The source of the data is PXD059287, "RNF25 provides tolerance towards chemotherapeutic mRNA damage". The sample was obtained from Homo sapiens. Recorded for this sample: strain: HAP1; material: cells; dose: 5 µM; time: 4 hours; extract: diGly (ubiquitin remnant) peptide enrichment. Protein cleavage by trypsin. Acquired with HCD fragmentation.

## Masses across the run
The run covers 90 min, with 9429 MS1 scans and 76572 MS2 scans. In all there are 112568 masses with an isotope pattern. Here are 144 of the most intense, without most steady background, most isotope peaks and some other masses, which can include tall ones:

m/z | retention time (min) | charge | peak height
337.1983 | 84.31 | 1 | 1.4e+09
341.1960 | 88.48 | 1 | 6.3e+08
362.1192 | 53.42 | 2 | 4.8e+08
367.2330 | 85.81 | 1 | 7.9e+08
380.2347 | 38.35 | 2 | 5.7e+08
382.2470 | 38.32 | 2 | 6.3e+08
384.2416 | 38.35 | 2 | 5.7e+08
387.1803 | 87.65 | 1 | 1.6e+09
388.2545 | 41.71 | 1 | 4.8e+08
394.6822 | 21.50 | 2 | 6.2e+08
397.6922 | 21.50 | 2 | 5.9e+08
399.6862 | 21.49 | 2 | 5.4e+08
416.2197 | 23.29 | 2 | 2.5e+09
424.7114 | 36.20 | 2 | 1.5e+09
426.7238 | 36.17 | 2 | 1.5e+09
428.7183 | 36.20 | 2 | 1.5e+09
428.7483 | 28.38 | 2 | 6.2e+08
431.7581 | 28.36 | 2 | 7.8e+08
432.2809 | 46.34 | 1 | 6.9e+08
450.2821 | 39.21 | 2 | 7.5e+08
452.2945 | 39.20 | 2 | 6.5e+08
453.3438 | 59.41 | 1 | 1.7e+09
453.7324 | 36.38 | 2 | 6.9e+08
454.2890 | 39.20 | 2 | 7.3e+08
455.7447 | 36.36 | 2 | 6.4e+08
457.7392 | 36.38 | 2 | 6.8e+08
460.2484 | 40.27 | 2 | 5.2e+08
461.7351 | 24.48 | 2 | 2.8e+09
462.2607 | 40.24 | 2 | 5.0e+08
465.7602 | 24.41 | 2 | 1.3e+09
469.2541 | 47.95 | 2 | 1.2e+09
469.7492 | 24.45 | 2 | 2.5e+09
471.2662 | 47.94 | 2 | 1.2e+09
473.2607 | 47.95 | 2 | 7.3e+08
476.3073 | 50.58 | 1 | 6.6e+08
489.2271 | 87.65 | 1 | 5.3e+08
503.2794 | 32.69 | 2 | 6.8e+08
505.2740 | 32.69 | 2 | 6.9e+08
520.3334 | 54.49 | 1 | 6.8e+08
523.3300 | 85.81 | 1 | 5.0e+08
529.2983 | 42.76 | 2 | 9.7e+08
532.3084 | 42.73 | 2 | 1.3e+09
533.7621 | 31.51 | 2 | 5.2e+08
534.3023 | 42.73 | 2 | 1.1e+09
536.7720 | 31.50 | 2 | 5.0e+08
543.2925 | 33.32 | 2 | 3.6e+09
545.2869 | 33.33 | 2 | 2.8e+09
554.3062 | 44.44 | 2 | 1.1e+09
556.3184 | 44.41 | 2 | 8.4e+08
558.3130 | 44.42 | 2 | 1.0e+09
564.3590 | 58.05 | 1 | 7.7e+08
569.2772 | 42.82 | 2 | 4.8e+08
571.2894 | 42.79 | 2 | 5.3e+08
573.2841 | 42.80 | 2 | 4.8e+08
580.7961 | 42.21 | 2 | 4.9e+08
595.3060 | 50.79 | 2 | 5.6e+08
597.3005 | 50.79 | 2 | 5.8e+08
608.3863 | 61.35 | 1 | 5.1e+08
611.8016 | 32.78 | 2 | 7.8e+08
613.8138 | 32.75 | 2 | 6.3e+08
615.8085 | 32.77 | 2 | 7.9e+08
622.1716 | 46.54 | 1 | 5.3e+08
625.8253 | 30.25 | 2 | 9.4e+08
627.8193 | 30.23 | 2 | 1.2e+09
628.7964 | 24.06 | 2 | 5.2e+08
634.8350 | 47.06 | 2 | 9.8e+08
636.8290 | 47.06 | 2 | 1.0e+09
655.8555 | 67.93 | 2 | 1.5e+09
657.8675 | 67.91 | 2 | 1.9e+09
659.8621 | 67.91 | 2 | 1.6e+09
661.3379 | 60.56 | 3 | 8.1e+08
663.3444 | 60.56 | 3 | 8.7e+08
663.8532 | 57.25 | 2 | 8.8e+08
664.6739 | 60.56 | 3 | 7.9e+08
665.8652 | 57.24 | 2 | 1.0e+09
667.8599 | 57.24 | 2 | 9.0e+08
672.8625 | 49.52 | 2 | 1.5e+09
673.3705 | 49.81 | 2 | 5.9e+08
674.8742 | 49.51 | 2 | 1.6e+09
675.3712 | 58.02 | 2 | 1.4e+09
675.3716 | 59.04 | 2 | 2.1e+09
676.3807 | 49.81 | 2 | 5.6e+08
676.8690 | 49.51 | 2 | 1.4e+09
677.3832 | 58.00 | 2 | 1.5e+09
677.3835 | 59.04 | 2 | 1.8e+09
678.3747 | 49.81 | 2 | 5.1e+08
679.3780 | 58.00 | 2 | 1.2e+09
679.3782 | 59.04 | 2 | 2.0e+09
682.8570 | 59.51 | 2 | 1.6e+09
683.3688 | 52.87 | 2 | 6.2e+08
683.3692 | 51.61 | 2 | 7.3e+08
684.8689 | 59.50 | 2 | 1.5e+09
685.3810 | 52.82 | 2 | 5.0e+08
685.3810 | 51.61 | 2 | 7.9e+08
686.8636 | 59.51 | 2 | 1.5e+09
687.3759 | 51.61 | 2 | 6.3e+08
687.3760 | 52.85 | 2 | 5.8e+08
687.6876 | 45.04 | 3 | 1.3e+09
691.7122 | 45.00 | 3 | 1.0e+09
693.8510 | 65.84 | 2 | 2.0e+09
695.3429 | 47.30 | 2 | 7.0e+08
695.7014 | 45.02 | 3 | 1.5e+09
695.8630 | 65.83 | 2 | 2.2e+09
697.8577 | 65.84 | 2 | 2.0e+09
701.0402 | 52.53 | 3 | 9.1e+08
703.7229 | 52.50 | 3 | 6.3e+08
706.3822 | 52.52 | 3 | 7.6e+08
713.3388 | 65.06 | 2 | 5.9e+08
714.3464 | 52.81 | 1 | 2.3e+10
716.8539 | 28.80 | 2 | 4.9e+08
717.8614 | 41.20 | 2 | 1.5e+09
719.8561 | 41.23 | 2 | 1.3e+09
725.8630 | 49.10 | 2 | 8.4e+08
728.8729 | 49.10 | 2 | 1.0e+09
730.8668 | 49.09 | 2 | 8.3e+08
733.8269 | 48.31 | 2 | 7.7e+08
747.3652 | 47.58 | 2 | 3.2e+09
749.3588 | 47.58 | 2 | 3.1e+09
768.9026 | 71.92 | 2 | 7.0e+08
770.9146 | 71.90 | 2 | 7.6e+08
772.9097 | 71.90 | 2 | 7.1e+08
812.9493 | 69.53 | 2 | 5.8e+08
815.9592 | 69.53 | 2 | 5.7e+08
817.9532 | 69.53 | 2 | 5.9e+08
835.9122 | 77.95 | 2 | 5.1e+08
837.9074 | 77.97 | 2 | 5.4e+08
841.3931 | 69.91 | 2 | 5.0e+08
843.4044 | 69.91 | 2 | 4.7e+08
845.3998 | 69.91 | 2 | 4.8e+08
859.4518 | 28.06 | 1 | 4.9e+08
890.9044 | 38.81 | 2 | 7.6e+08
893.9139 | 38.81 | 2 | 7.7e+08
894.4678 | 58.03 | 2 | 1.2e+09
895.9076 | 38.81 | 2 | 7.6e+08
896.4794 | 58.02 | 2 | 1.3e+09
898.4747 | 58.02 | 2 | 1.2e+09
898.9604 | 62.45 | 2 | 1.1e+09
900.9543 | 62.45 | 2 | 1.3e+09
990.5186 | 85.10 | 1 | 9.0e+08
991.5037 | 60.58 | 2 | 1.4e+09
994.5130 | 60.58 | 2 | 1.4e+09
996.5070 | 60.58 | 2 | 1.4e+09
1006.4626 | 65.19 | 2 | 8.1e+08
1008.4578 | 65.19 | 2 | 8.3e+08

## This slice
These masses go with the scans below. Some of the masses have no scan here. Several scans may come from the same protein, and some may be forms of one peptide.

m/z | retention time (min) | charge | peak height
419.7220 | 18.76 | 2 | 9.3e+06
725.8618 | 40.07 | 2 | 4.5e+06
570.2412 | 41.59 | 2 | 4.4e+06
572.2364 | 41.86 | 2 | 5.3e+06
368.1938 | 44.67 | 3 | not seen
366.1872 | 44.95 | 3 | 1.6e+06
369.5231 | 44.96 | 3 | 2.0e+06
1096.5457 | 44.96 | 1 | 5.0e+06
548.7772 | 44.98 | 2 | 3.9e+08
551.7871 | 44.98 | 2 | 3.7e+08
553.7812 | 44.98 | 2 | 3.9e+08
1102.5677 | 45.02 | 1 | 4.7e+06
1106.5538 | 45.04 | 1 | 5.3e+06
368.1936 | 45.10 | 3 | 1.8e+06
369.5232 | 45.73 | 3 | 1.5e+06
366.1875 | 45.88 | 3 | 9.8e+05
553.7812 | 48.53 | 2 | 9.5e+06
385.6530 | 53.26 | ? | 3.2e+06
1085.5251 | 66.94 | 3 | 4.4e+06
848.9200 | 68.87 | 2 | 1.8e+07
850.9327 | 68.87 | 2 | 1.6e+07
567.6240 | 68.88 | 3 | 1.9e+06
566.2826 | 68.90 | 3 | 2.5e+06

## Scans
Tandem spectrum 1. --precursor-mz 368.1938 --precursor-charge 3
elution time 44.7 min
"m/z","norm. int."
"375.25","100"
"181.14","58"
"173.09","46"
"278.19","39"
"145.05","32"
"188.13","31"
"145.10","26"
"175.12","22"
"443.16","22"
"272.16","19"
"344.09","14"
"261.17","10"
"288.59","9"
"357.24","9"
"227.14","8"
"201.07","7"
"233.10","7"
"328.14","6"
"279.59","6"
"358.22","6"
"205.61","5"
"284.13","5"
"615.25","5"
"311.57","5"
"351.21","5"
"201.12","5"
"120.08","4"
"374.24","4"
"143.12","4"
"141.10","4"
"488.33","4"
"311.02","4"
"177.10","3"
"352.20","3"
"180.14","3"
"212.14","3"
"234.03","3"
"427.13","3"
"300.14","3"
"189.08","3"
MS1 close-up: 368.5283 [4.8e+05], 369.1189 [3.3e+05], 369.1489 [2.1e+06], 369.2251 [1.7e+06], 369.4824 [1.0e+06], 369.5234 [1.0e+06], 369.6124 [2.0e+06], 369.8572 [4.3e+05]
Sequence: TAVC[+125.0477]DIPPR[+6.0201] (confidence 0.85)
Source protein: Tubulin beta chain (TUBB, P07437) (or a close relative)
Peak labels:
ion	m/z
y1	181.14
y2	278.19
y3	375.25
y3^2+	188.13
y4	488.33
b2	173.09
b3	272.16
b5	615.25
y2-17	261.17
y3-18	357.24
y3-17	358.22
a2	145.10
int VC[+125.0477]-28	300.14
int VC[+125.0477]	328.14
int C[+125.0477]D	344.09
int VC[+125.0477]D	443.16

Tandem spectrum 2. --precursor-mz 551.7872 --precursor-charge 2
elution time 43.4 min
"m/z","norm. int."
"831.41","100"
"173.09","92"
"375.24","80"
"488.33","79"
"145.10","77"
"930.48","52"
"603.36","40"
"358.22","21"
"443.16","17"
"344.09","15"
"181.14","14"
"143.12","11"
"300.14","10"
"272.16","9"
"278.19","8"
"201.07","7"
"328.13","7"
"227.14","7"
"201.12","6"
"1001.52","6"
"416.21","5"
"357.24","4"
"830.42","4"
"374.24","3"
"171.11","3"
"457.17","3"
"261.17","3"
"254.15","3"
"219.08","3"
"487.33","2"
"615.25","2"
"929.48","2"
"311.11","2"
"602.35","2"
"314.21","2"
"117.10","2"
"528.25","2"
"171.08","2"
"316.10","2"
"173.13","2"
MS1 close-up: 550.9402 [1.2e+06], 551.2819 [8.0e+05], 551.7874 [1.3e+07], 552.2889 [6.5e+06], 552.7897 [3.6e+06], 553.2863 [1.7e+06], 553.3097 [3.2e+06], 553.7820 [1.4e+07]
The same neutral mass as scan 1, at another charge. The peaks in common include scan 1's b2, b3, b5, y1, y2, y3 and y4.
Sequence: TAVC[+125.0477]DIPPR[+6.0201] (confidence 0.90)
Source protein: Tubulin beta chain (TUBB, P07437) (or a close relative)
Peak labels:
ion	m/z
y1	181.14
y2	278.19
y3	375.24
y4	488.33
y5	603.36
y6	831.41
y6^2+	416.21
y7	930.48
y8	1001.52
b2	173.09
b3	272.16
b5	615.25
y2-17	261.17
y3-18	357.24
y3-17	358.22
b3-18	254.15
a2	145.10
int AV-28	143.12
int AV	171.11
int VC[+125.0477]-28	300.14
int C[+125.0477]D-28	316.10
int VC[+125.0477]	328.13
int C[+125.0477]D	344.09
int VC[+125.0477]D	443.16
int C[+125.0477]DI	457.17

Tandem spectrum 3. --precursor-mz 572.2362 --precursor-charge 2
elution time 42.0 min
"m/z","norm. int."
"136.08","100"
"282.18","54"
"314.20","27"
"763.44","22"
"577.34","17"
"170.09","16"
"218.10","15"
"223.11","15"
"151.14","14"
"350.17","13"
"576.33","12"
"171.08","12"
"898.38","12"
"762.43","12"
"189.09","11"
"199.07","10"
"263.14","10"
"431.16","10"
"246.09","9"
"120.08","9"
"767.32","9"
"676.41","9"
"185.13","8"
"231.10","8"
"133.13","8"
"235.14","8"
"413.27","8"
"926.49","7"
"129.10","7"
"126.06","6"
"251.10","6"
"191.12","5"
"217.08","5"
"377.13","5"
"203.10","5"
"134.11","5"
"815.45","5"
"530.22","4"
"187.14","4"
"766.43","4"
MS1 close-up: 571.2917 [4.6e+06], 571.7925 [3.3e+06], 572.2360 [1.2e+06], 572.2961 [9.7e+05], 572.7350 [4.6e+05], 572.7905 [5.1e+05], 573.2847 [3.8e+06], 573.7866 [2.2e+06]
Sequence: NMMAAC[+125.0477]DPR[+10.0083] (confidence 0.45)
Source protein: Tubulin beta chain (TUBB, P07437) (or a close relative), if the peptide is right
Peak labels:
ion	m/z
y1	185.13
y2	282.18
y7	898.38
b2	246.09
b3	377.13
a2	218.10

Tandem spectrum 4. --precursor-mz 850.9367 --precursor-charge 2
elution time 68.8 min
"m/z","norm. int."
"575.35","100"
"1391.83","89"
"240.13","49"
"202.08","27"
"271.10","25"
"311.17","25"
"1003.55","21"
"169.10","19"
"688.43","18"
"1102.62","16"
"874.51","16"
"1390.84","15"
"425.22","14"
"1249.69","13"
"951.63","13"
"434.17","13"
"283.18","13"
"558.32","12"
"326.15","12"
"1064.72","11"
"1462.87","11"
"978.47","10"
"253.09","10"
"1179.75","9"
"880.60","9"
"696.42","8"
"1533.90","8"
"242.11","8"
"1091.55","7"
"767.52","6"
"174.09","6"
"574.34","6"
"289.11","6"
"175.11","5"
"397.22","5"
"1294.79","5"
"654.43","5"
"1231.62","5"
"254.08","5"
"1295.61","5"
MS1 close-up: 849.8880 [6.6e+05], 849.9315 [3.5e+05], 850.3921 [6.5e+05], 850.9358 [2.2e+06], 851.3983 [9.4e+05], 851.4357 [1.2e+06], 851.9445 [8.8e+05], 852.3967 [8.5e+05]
Sequence: NSSYFVEWIPNNVK(+4) (confidence 0.99)
Source protein: Tubulin beta chain (TUBB, P07437) (or a close relative)
Peak labels:
ion	m/z
y5	575.35
y6	688.43
y7	874.51
y8	1003.55
y9	1102.62
y10	1249.69
b2	202.08
b3	289.11
y5-17	558.32
b3-18	271.10
b4-18	434.17
a2	174.09
int PNN	326.15
int PNNV	425.22

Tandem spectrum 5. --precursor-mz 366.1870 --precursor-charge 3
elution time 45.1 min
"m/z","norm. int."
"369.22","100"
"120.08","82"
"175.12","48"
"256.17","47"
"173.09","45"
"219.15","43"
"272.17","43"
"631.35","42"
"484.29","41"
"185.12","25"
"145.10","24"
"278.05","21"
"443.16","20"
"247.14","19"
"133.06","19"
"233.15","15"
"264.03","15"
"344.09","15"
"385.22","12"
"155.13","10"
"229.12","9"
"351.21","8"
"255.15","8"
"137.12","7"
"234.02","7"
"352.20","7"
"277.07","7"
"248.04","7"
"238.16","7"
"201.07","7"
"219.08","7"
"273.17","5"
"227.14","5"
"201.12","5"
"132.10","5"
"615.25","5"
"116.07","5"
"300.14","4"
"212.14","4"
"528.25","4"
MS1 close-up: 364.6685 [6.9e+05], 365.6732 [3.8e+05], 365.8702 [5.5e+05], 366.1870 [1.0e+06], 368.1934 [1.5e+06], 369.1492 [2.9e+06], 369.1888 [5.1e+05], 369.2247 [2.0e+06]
Relative to scan 1, the neutral mass is about 6.02 Da lighter. Recurring here: that scan's b2 and b5. Moved by the same mass, divided by the ion's charge: that scan's y1 to 175.12, y2 to 272.17, y3 to 369.22, y3^2+ to 185.12.
Sequence: TAVC[+125.0477]DIPPR (confidence 0.90)
Source protein: Tubulin beta chain (TUBB, P07437) (or a close relative)
Peak labels:
ion	m/z
y1	175.12
y2	272.17
y3	369.22
y3^2+	185.12
b2	173.09
b5	615.25
y2-17	255.15
y3-18	351.21
y3-17	352.20
a2	145.10
int VC[+125.0477]D	443.16

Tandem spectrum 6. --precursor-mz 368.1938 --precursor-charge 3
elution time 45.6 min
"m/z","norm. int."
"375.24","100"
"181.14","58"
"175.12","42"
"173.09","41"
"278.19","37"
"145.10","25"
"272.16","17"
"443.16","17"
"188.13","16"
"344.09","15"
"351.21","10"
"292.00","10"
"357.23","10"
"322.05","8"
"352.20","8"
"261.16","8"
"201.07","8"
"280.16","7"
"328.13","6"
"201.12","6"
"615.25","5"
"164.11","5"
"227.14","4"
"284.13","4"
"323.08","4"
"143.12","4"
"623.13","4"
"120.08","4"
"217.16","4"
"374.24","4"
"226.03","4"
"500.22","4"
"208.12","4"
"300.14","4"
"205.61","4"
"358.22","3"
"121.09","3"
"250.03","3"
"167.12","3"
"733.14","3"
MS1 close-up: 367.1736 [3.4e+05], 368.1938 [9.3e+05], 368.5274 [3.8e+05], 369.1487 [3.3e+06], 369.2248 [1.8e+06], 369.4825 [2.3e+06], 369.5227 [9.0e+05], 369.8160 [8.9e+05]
Same precursor as scan 1. The peaks in common include that scan's b2, b3, b5, y1, y2, y3 and y3^2+.
Sequence: TAVC[+125.0477]DIPPR[+6.0201] (confidence 0.90)
Source protein: Tubulin beta chain (TUBB, P07437) (or a close relative)
Peak labels:
ion	m/z
y1	181.14
y2	278.19
y3	375.24
y3^2+	188.13
b2	173.09
b3	272.16
b4	500.22
b5	615.25
y1-17	164.11
y2-17	261.16
y3-18	357.23
y3-17	358.22
a2	145.10
int VC[+125.0477]-28	300.14
int VC[+125.0477]	328.13
int C[+125.0477]D	344.09
int VC[+125.0477]D	443.16

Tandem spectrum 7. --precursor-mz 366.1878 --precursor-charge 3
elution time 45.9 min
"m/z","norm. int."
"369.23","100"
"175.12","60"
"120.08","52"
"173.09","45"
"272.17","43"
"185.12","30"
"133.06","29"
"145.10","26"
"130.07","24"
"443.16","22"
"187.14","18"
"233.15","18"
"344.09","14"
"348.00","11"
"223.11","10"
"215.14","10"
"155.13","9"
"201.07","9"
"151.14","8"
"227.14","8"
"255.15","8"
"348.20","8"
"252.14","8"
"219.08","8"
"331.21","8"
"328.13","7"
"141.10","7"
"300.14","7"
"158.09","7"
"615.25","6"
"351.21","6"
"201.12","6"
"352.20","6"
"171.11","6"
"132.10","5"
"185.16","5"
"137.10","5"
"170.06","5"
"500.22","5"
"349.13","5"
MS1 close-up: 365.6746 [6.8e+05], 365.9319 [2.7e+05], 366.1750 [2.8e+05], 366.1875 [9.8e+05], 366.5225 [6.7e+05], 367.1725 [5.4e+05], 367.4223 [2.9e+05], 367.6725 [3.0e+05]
Same precursor as scan 5. The peaks in common include scan 5's b2, b5, y1, y2, y3 and y3^2+.
Sequence: TAVC[+125.0477]DIPPR (confidence 0.90)
Source protein: Tubulin beta chain (TUBB, P07437) (or a close relative)
Peak labels:
ion	m/z
y1	175.12
y2	272.17
y3	369.23
y3^2+	185.12
b2	173.09
b4	500.22
b5	615.25
y1-17	158.09
y2-17	255.15
y3-18	351.21
y3-17	352.20
a2	145.10
int AV	171.11
int VC[+125.0477]-28	300.14
int VC[+125.0477]	328.13
int C[+125.0477]D	344.09
int VC[+125.0477]D	443.16

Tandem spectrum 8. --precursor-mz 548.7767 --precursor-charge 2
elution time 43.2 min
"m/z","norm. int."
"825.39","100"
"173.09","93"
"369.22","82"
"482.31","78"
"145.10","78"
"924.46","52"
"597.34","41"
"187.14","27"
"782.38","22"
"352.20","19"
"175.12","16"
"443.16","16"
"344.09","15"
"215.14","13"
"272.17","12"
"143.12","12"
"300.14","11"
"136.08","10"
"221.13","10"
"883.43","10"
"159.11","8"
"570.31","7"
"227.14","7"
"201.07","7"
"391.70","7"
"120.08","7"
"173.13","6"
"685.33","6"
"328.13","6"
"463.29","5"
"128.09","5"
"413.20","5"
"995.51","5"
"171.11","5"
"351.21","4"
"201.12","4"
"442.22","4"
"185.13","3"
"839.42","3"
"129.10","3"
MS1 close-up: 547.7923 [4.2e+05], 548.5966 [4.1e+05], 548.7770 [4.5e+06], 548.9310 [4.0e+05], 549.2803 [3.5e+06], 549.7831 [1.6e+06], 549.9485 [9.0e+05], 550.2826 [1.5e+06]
Same neutral mass as scan 5, at another charge, but 2 min earlier. Shared peaks include that scan's b2, y1 and y3.
Sequence: TAVC[+125.0477]DIPPR (confidence 0.90)
Source protein: Tubulin beta chain (TUBB, P07437) (or a close relative)
Peak labels:
ion	m/z
y1	175.12
y3	369.22
y4	482.31
y5	597.34
y6^2+	413.20
y7	924.46
y8	995.51
b2	173.09
y3-18	351.21
y3-17	352.20
a2	145.10
int AV-28	143.12
int AV	171.11
int VC[+125.0477]-28	300.14
int VC[+125.0477]	328.13
int C[+125.0477]D	344.09
int VC[+125.0477]D	443.16

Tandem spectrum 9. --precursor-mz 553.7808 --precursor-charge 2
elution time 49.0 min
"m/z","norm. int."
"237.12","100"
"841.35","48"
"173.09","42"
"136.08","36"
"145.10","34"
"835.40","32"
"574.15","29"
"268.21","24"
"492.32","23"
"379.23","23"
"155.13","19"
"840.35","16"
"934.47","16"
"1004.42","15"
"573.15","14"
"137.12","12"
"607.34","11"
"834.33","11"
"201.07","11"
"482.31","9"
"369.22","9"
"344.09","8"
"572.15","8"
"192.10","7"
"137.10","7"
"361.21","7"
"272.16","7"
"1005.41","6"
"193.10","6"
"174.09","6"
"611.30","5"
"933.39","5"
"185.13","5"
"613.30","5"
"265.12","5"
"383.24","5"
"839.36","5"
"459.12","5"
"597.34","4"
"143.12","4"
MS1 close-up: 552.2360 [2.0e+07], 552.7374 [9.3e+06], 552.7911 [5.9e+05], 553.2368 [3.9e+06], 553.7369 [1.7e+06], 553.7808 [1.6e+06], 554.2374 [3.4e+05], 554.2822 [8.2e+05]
Relative to scan 7, the neutral mass is about 10.01 Da heavier. Shared peaks include that scan's b2. Moved by the same mass: scan 7's y1 to 185.13, y3 to 379.23.
Sequence: TAVC[+125.0477]DIPPR[+10.0083] (confidence 0.90)
Source protein: Tubulin beta chain (TUBB, P07437) (or a close relative)
Peak labels:
ion	m/z
y1	185.13
y3	379.23
y4	492.32
y5	607.34
y6	835.40
y7	934.47
b2	173.09
b3	272.16
a2	145.10
b2 M+1	174.09

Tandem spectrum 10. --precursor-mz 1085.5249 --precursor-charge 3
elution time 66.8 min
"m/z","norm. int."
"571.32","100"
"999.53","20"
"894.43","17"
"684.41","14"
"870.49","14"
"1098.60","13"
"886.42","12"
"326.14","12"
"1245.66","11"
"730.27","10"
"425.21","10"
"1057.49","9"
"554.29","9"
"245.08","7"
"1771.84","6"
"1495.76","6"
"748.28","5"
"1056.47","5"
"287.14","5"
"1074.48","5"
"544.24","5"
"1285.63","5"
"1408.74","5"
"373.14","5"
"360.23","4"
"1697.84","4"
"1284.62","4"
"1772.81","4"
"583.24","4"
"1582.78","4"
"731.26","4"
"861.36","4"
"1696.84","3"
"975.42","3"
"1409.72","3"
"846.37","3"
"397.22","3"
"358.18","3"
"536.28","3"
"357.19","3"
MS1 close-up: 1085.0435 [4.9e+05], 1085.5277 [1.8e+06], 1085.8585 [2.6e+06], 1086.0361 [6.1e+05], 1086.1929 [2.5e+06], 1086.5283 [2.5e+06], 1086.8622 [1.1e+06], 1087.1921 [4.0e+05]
Sequence: EVDEQM(ox)LNVQNK(gg)NSSYFVEWIPNNVK (confidence 0.99)
Source protein: Tubulin beta chain (TUBB, P07437) (or a close relative)
Peak labels:
ion	m/z
y3	360.23
y5	571.32
y6	684.41
y7	870.49
y8	999.53
y9	1098.60
y10	1245.66
y11	1408.74
y12	1495.76
y13	1582.78
y14	1696.84
b6	748.28
b7	861.36
b8	975.42
b9	1074.48
y5-17	554.29
b5-18	583.24
b6-18	730.27
b6-17	731.26
b9-18	1056.47
int DE	245.08
int NK(gg)	357.19
int DEQ	373.14
int WIP	397.22
int PNNV	425.21
y14 M+1	1697.84

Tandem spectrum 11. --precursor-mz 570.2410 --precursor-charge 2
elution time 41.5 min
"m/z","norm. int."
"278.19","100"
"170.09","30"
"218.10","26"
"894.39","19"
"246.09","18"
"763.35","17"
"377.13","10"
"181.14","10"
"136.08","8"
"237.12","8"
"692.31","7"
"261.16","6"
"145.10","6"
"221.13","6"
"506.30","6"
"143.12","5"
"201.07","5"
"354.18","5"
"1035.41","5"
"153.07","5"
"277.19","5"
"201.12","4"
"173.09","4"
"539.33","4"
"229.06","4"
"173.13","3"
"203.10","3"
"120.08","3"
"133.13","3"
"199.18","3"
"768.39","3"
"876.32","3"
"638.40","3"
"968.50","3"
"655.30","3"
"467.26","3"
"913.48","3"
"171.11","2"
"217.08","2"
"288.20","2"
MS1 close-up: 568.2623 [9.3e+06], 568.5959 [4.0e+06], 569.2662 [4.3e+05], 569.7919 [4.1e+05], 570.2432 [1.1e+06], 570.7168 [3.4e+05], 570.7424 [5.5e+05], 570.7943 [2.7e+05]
Sequence: NMMAAC[+125.0477]DPR[+6.0201] (confidence 0.85)
Source protein: Tubulin beta chain (TUBB, P07437) (or a close relative)
Peak labels:
ion	m/z
y1	181.14
y2	278.19
y5	692.31
y6	763.35
y7	894.39
b2	246.09
b3	377.13
y2-17	261.16
b2-17	229.06
a2	218.10

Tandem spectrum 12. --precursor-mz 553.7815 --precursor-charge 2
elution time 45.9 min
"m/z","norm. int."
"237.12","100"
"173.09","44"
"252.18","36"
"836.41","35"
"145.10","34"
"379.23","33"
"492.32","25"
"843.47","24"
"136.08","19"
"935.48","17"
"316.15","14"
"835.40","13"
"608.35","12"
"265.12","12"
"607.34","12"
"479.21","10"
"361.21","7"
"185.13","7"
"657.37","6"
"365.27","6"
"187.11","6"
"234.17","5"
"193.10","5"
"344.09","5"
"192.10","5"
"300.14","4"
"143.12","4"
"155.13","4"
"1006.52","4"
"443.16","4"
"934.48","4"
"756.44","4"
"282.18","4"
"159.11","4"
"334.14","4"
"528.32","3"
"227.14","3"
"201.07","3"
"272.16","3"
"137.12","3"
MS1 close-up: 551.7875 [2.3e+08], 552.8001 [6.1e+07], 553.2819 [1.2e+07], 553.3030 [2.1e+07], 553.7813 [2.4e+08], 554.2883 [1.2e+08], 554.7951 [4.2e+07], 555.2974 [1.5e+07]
Same precursor as scan 9, but 3 min earlier. The peaks in common include that scan's b2, b3, y1, y3, y4, y5, y6 and y7.
Sequence: TAVC[+125.0477]DIPPR[+10.0083] (confidence 0.90)
Source protein: Tubulin beta chain (TUBB, P07437) (or a close relative)
Peak labels:
ion	m/z
y1	185.13
y2	282.18
y3	379.23
y4	492.32
y5	607.34
y6	835.40
y7	934.48
b2	173.09
b3	272.16
a2	145.10
int VC[+125.0477]D	443.16

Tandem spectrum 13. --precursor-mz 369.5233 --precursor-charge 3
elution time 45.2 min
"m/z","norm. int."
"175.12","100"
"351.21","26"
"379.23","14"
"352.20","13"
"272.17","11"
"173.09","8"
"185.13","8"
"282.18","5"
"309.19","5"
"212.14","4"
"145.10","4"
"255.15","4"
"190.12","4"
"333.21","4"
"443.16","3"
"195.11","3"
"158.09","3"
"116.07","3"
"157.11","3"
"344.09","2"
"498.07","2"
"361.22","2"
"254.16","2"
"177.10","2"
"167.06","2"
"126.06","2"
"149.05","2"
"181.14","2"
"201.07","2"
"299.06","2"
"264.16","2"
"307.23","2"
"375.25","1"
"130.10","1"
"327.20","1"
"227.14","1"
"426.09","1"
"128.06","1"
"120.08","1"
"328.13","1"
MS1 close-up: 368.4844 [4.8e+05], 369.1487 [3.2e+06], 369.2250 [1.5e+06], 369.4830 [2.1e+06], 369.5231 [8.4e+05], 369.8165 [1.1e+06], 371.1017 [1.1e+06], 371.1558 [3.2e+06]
Sequence: unknown

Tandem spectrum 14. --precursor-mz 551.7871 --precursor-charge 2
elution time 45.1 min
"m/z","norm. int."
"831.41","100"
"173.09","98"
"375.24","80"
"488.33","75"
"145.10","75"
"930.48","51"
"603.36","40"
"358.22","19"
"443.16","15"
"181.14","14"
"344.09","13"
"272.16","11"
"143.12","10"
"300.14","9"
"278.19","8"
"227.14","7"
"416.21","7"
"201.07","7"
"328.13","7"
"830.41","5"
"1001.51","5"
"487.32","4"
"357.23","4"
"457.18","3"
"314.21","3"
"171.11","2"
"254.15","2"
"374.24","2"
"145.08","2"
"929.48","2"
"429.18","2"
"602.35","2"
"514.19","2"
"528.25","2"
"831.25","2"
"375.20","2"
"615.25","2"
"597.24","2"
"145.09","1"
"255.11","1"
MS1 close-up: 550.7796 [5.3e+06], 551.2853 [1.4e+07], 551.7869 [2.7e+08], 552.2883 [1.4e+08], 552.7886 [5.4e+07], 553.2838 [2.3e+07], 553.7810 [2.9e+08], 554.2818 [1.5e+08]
Same neutral mass as scan 1, at another charge and at about the same time. The peaks in common include scan 1's b2, b3, b5, y1, y2, y3 and y4.
Sequence: TAVC[+125.0477]DIPPR[+6.0201] (confidence 0.90)
Source protein: Tubulin beta chain (TUBB, P07437) (or a close relative)
Peak labels:
ion	m/z
y1	181.14
y2	278.19
y3	375.24
y4	488.33
y5	603.36
y6	831.41
y6^2+	416.21
y7	930.48
y8	1001.51
b2	173.09
b3	272.16
b5	615.25
y3-18	357.23
y3-17	358.22
b3-18	254.15
a2	145.10
int AV-28	143.12
int AV	171.11
int VC[+125.0477]-28	300.14
int VC[+125.0477]	328.13
int C[+125.0477]D	344.09
int VC[+125.0477]D	443.16
int C[+125.0477]DI	457.18

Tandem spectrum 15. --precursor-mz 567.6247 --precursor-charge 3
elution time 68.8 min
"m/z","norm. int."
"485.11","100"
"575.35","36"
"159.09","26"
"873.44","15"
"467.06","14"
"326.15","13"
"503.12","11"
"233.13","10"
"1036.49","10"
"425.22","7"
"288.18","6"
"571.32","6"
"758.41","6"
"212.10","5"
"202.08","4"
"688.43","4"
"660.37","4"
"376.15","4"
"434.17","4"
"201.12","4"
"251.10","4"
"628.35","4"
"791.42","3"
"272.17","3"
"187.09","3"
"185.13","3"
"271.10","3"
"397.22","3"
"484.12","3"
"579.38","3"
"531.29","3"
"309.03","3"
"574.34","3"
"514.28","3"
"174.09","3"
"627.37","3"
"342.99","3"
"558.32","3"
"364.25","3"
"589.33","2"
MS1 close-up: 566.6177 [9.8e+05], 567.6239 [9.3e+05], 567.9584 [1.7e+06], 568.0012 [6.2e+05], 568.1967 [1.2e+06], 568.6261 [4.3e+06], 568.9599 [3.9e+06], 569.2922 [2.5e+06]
Same neutral mass as scan 4, at another charge and at about the same time. The peaks in common include scan 4's b2, y5 and y6.
Sequence: NSSYFVEWIPNNVK(+4) (confidence 0.85)
Source protein: Tubulin beta chain (TUBB, P07437) (or a close relative)
Peak labels:
ion	m/z
y3	364.25
y5	575.35
y5^2+	288.18
y6	688.43
b2	202.08
y5-17	558.32
b3-18	271.10
b4-18	434.17
a2	174.09
int PNN	326.15
int PNNV	425.22
immonium W	159.09

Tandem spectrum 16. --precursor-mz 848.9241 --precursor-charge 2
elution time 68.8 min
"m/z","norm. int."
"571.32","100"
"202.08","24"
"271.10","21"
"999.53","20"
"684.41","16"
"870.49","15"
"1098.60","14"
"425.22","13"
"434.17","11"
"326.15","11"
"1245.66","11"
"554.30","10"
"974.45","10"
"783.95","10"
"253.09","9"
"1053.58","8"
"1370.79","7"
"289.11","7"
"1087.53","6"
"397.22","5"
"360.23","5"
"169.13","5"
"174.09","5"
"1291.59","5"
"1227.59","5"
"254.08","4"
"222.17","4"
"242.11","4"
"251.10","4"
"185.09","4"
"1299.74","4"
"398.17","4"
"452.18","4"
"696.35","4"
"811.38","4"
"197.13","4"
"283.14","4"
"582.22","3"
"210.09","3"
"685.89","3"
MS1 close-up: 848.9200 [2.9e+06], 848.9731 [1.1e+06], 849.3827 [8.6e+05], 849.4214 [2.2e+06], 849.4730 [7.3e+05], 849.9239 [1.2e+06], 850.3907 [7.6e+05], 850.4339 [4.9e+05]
Compared with scan 15, the neutral mass is about 4.02 Da lighter. Recurring here: scan 15's b2. Moved by the same mass: scan 15's y3 to 360.23, y5 to 571.32, y6 to 684.41.
Sequence: NSSYFVEWIPNNVK (confidence 0.99)
Source protein: Tubulin beta chain (TUBB, P07437) (or a close relative)
Peak labels:
ion	m/z
y3	360.23
y5	571.32
y6	684.41
y7	870.49
y8	999.53
y9	1098.60
y10	1245.66
b2	202.08
b3	289.11
b4	452.18
y11-17^2+	696.35
b3-18	271.10
b4-18	434.17
b5-17	582.22
a2	174.09
int SY	251.10
int PNN	326.15
int PNNV	425.22
Likely interfering peptide: TTGFGM(ox)IYDSLDYAK (2+), giving y7 811.38, y8 974.45, y9 1087.53, y11 1291.59

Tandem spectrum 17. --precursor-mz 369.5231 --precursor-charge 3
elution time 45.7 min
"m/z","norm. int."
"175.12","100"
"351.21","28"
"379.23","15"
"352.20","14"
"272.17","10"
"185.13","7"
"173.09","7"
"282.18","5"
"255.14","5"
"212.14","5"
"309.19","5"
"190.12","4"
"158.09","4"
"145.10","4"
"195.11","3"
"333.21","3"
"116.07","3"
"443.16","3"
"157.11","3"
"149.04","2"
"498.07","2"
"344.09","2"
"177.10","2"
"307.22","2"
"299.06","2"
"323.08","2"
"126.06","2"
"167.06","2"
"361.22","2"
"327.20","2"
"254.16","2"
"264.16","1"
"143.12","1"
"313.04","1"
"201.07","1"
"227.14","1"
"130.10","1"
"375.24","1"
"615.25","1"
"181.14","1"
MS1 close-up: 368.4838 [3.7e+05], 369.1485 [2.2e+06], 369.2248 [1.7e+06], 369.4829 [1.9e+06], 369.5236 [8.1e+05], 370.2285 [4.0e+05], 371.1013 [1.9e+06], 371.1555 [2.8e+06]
Same neutral mass as scan 9, in a different charge state, but 3 min earlier. Recurring here: that scan's b2, y1 and y3.
Sequence: TAVC[+125.0477]DIPPR[+10.0083] (confidence 0.60)
Source protein: Tubulin beta chain (TUBB, P07437) (or a close relative), if the peptide is right
Peak labels:
ion	m/z
y1	185.13
y2	282.18
y3	379.23
y3^2+	190.12
b2	173.09
b5	615.25
a2	145.10

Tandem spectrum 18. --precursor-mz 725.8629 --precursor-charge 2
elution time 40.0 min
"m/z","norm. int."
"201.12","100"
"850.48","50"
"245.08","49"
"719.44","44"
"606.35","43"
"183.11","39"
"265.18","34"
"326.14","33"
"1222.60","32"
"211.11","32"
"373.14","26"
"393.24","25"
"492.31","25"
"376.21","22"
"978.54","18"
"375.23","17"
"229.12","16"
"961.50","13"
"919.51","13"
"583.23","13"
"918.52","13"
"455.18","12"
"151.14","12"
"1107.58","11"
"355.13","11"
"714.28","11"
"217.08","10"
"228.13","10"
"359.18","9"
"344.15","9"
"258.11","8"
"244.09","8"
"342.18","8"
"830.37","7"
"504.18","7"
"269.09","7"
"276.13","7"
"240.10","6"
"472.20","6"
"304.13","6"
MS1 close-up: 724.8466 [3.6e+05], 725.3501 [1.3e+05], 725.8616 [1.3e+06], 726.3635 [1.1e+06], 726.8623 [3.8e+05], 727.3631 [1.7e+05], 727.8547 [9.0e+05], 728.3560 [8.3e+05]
Sequence: EVDEQMLNVQNK(+4) (confidence 0.99)
Source protein: Tubulin beta chain (TUBB, P07437) (or a close relative)
Peak labels:
ion	m/z
y1	151.14
y2	265.18
y3	393.24
y4	492.31
y5	606.35
y6	719.44
y7	850.48
y8	978.54
y9	1107.58
y10	1222.60
b2	229.12
b3	344.15
y3-18	375.23
y3-17	376.21
y8-17	961.50
b2-18	211.11
b3-18	326.14
b4-18	455.18
b5-18	583.23
b6-18	714.28
a2	201.12
int DE-28	217.08
int LN	228.13
int EQ-18	240.10
int DE	245.08
int EQ	258.11
int NVQ	342.18
int DEQ-18	355.13
int MLN	359.18
int DEQ	373.14
int VDEQ	472.20
int DEQM	504.18

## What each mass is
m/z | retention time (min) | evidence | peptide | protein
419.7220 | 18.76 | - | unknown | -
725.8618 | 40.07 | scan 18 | EVDEQMLNVQNK(+4) | TUBB (or a close relative)
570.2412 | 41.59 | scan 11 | NMMAAC[+125.0477]DPR[+6.0201] | TUBB (or a close relative)
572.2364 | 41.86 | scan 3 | NMMAAC[+125.0477]DPR[+10.0083] (only a guess) | TUBB (or a close relative), if the peptide is right
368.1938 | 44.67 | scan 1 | TAVC[+125.0477]DIPPR[+6.0201] | TUBB (or a close relative)
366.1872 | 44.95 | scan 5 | TAVC[+125.0477]DIPPR | TUBB (or a close relative)
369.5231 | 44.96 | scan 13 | unknown | -
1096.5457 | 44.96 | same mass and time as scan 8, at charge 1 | TAVC[+125.0477]DIPPR | TUBB (or a close relative)
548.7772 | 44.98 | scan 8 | TAVC[+125.0477]DIPPR | TUBB (or a close relative)
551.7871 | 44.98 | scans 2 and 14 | TAVC[+125.0477]DIPPR[+6.0201] | TUBB (or a close relative)
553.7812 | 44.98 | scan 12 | TAVC[+125.0477]DIPPR[+10.0083] | TUBB (or a close relative)
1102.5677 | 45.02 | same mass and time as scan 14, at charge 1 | TAVC[+125.0477]DIPPR[+6.0201] | TUBB (or a close relative)
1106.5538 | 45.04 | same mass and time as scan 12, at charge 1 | TAVC[+125.0477]DIPPR[+10.0083] | TUBB (or a close relative)
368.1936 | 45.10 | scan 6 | TAVC[+125.0477]DIPPR[+6.0201] | TUBB (or a close relative)
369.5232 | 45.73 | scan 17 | TAVC[+125.0477]DIPPR[+10.0083] (uncertain) | TUBB (or a close relative), if the peptide is right
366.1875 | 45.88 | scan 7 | TAVC[+125.0477]DIPPR | TUBB (or a close relative)
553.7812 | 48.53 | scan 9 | TAVC[+125.0477]DIPPR[+10.0083] | TUBB (or a close relative)
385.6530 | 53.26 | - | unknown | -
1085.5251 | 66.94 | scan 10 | EVDEQM(ox)LNVQNK(gg)NSSYFVEWIPNNVK | TUBB (or a close relative)
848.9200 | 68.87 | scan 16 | NSSYFVEWIPNNVK | TUBB (or a close relative)
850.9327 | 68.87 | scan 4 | NSSYFVEWIPNNVK(+4) | TUBB (or a close relative)
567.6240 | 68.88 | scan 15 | NSSYFVEWIPNNVK(+4) | TUBB (or a close relative)
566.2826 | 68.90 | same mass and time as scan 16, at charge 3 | NSSYFVEWIPNNVK | TUBB (or a close relative)

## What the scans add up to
- Scans 1, 2, 4, 5, 6, 7, 8, 9, 10, 11, 12, 14, 15, 16 and 18: 5 peptides of Tubulin beta chain (TUBB, P07437). These scans cover residues 298-306 and 325-359 of its 444 residues. Each could also come from a close relative. Scans 3 and 17 may belong here too.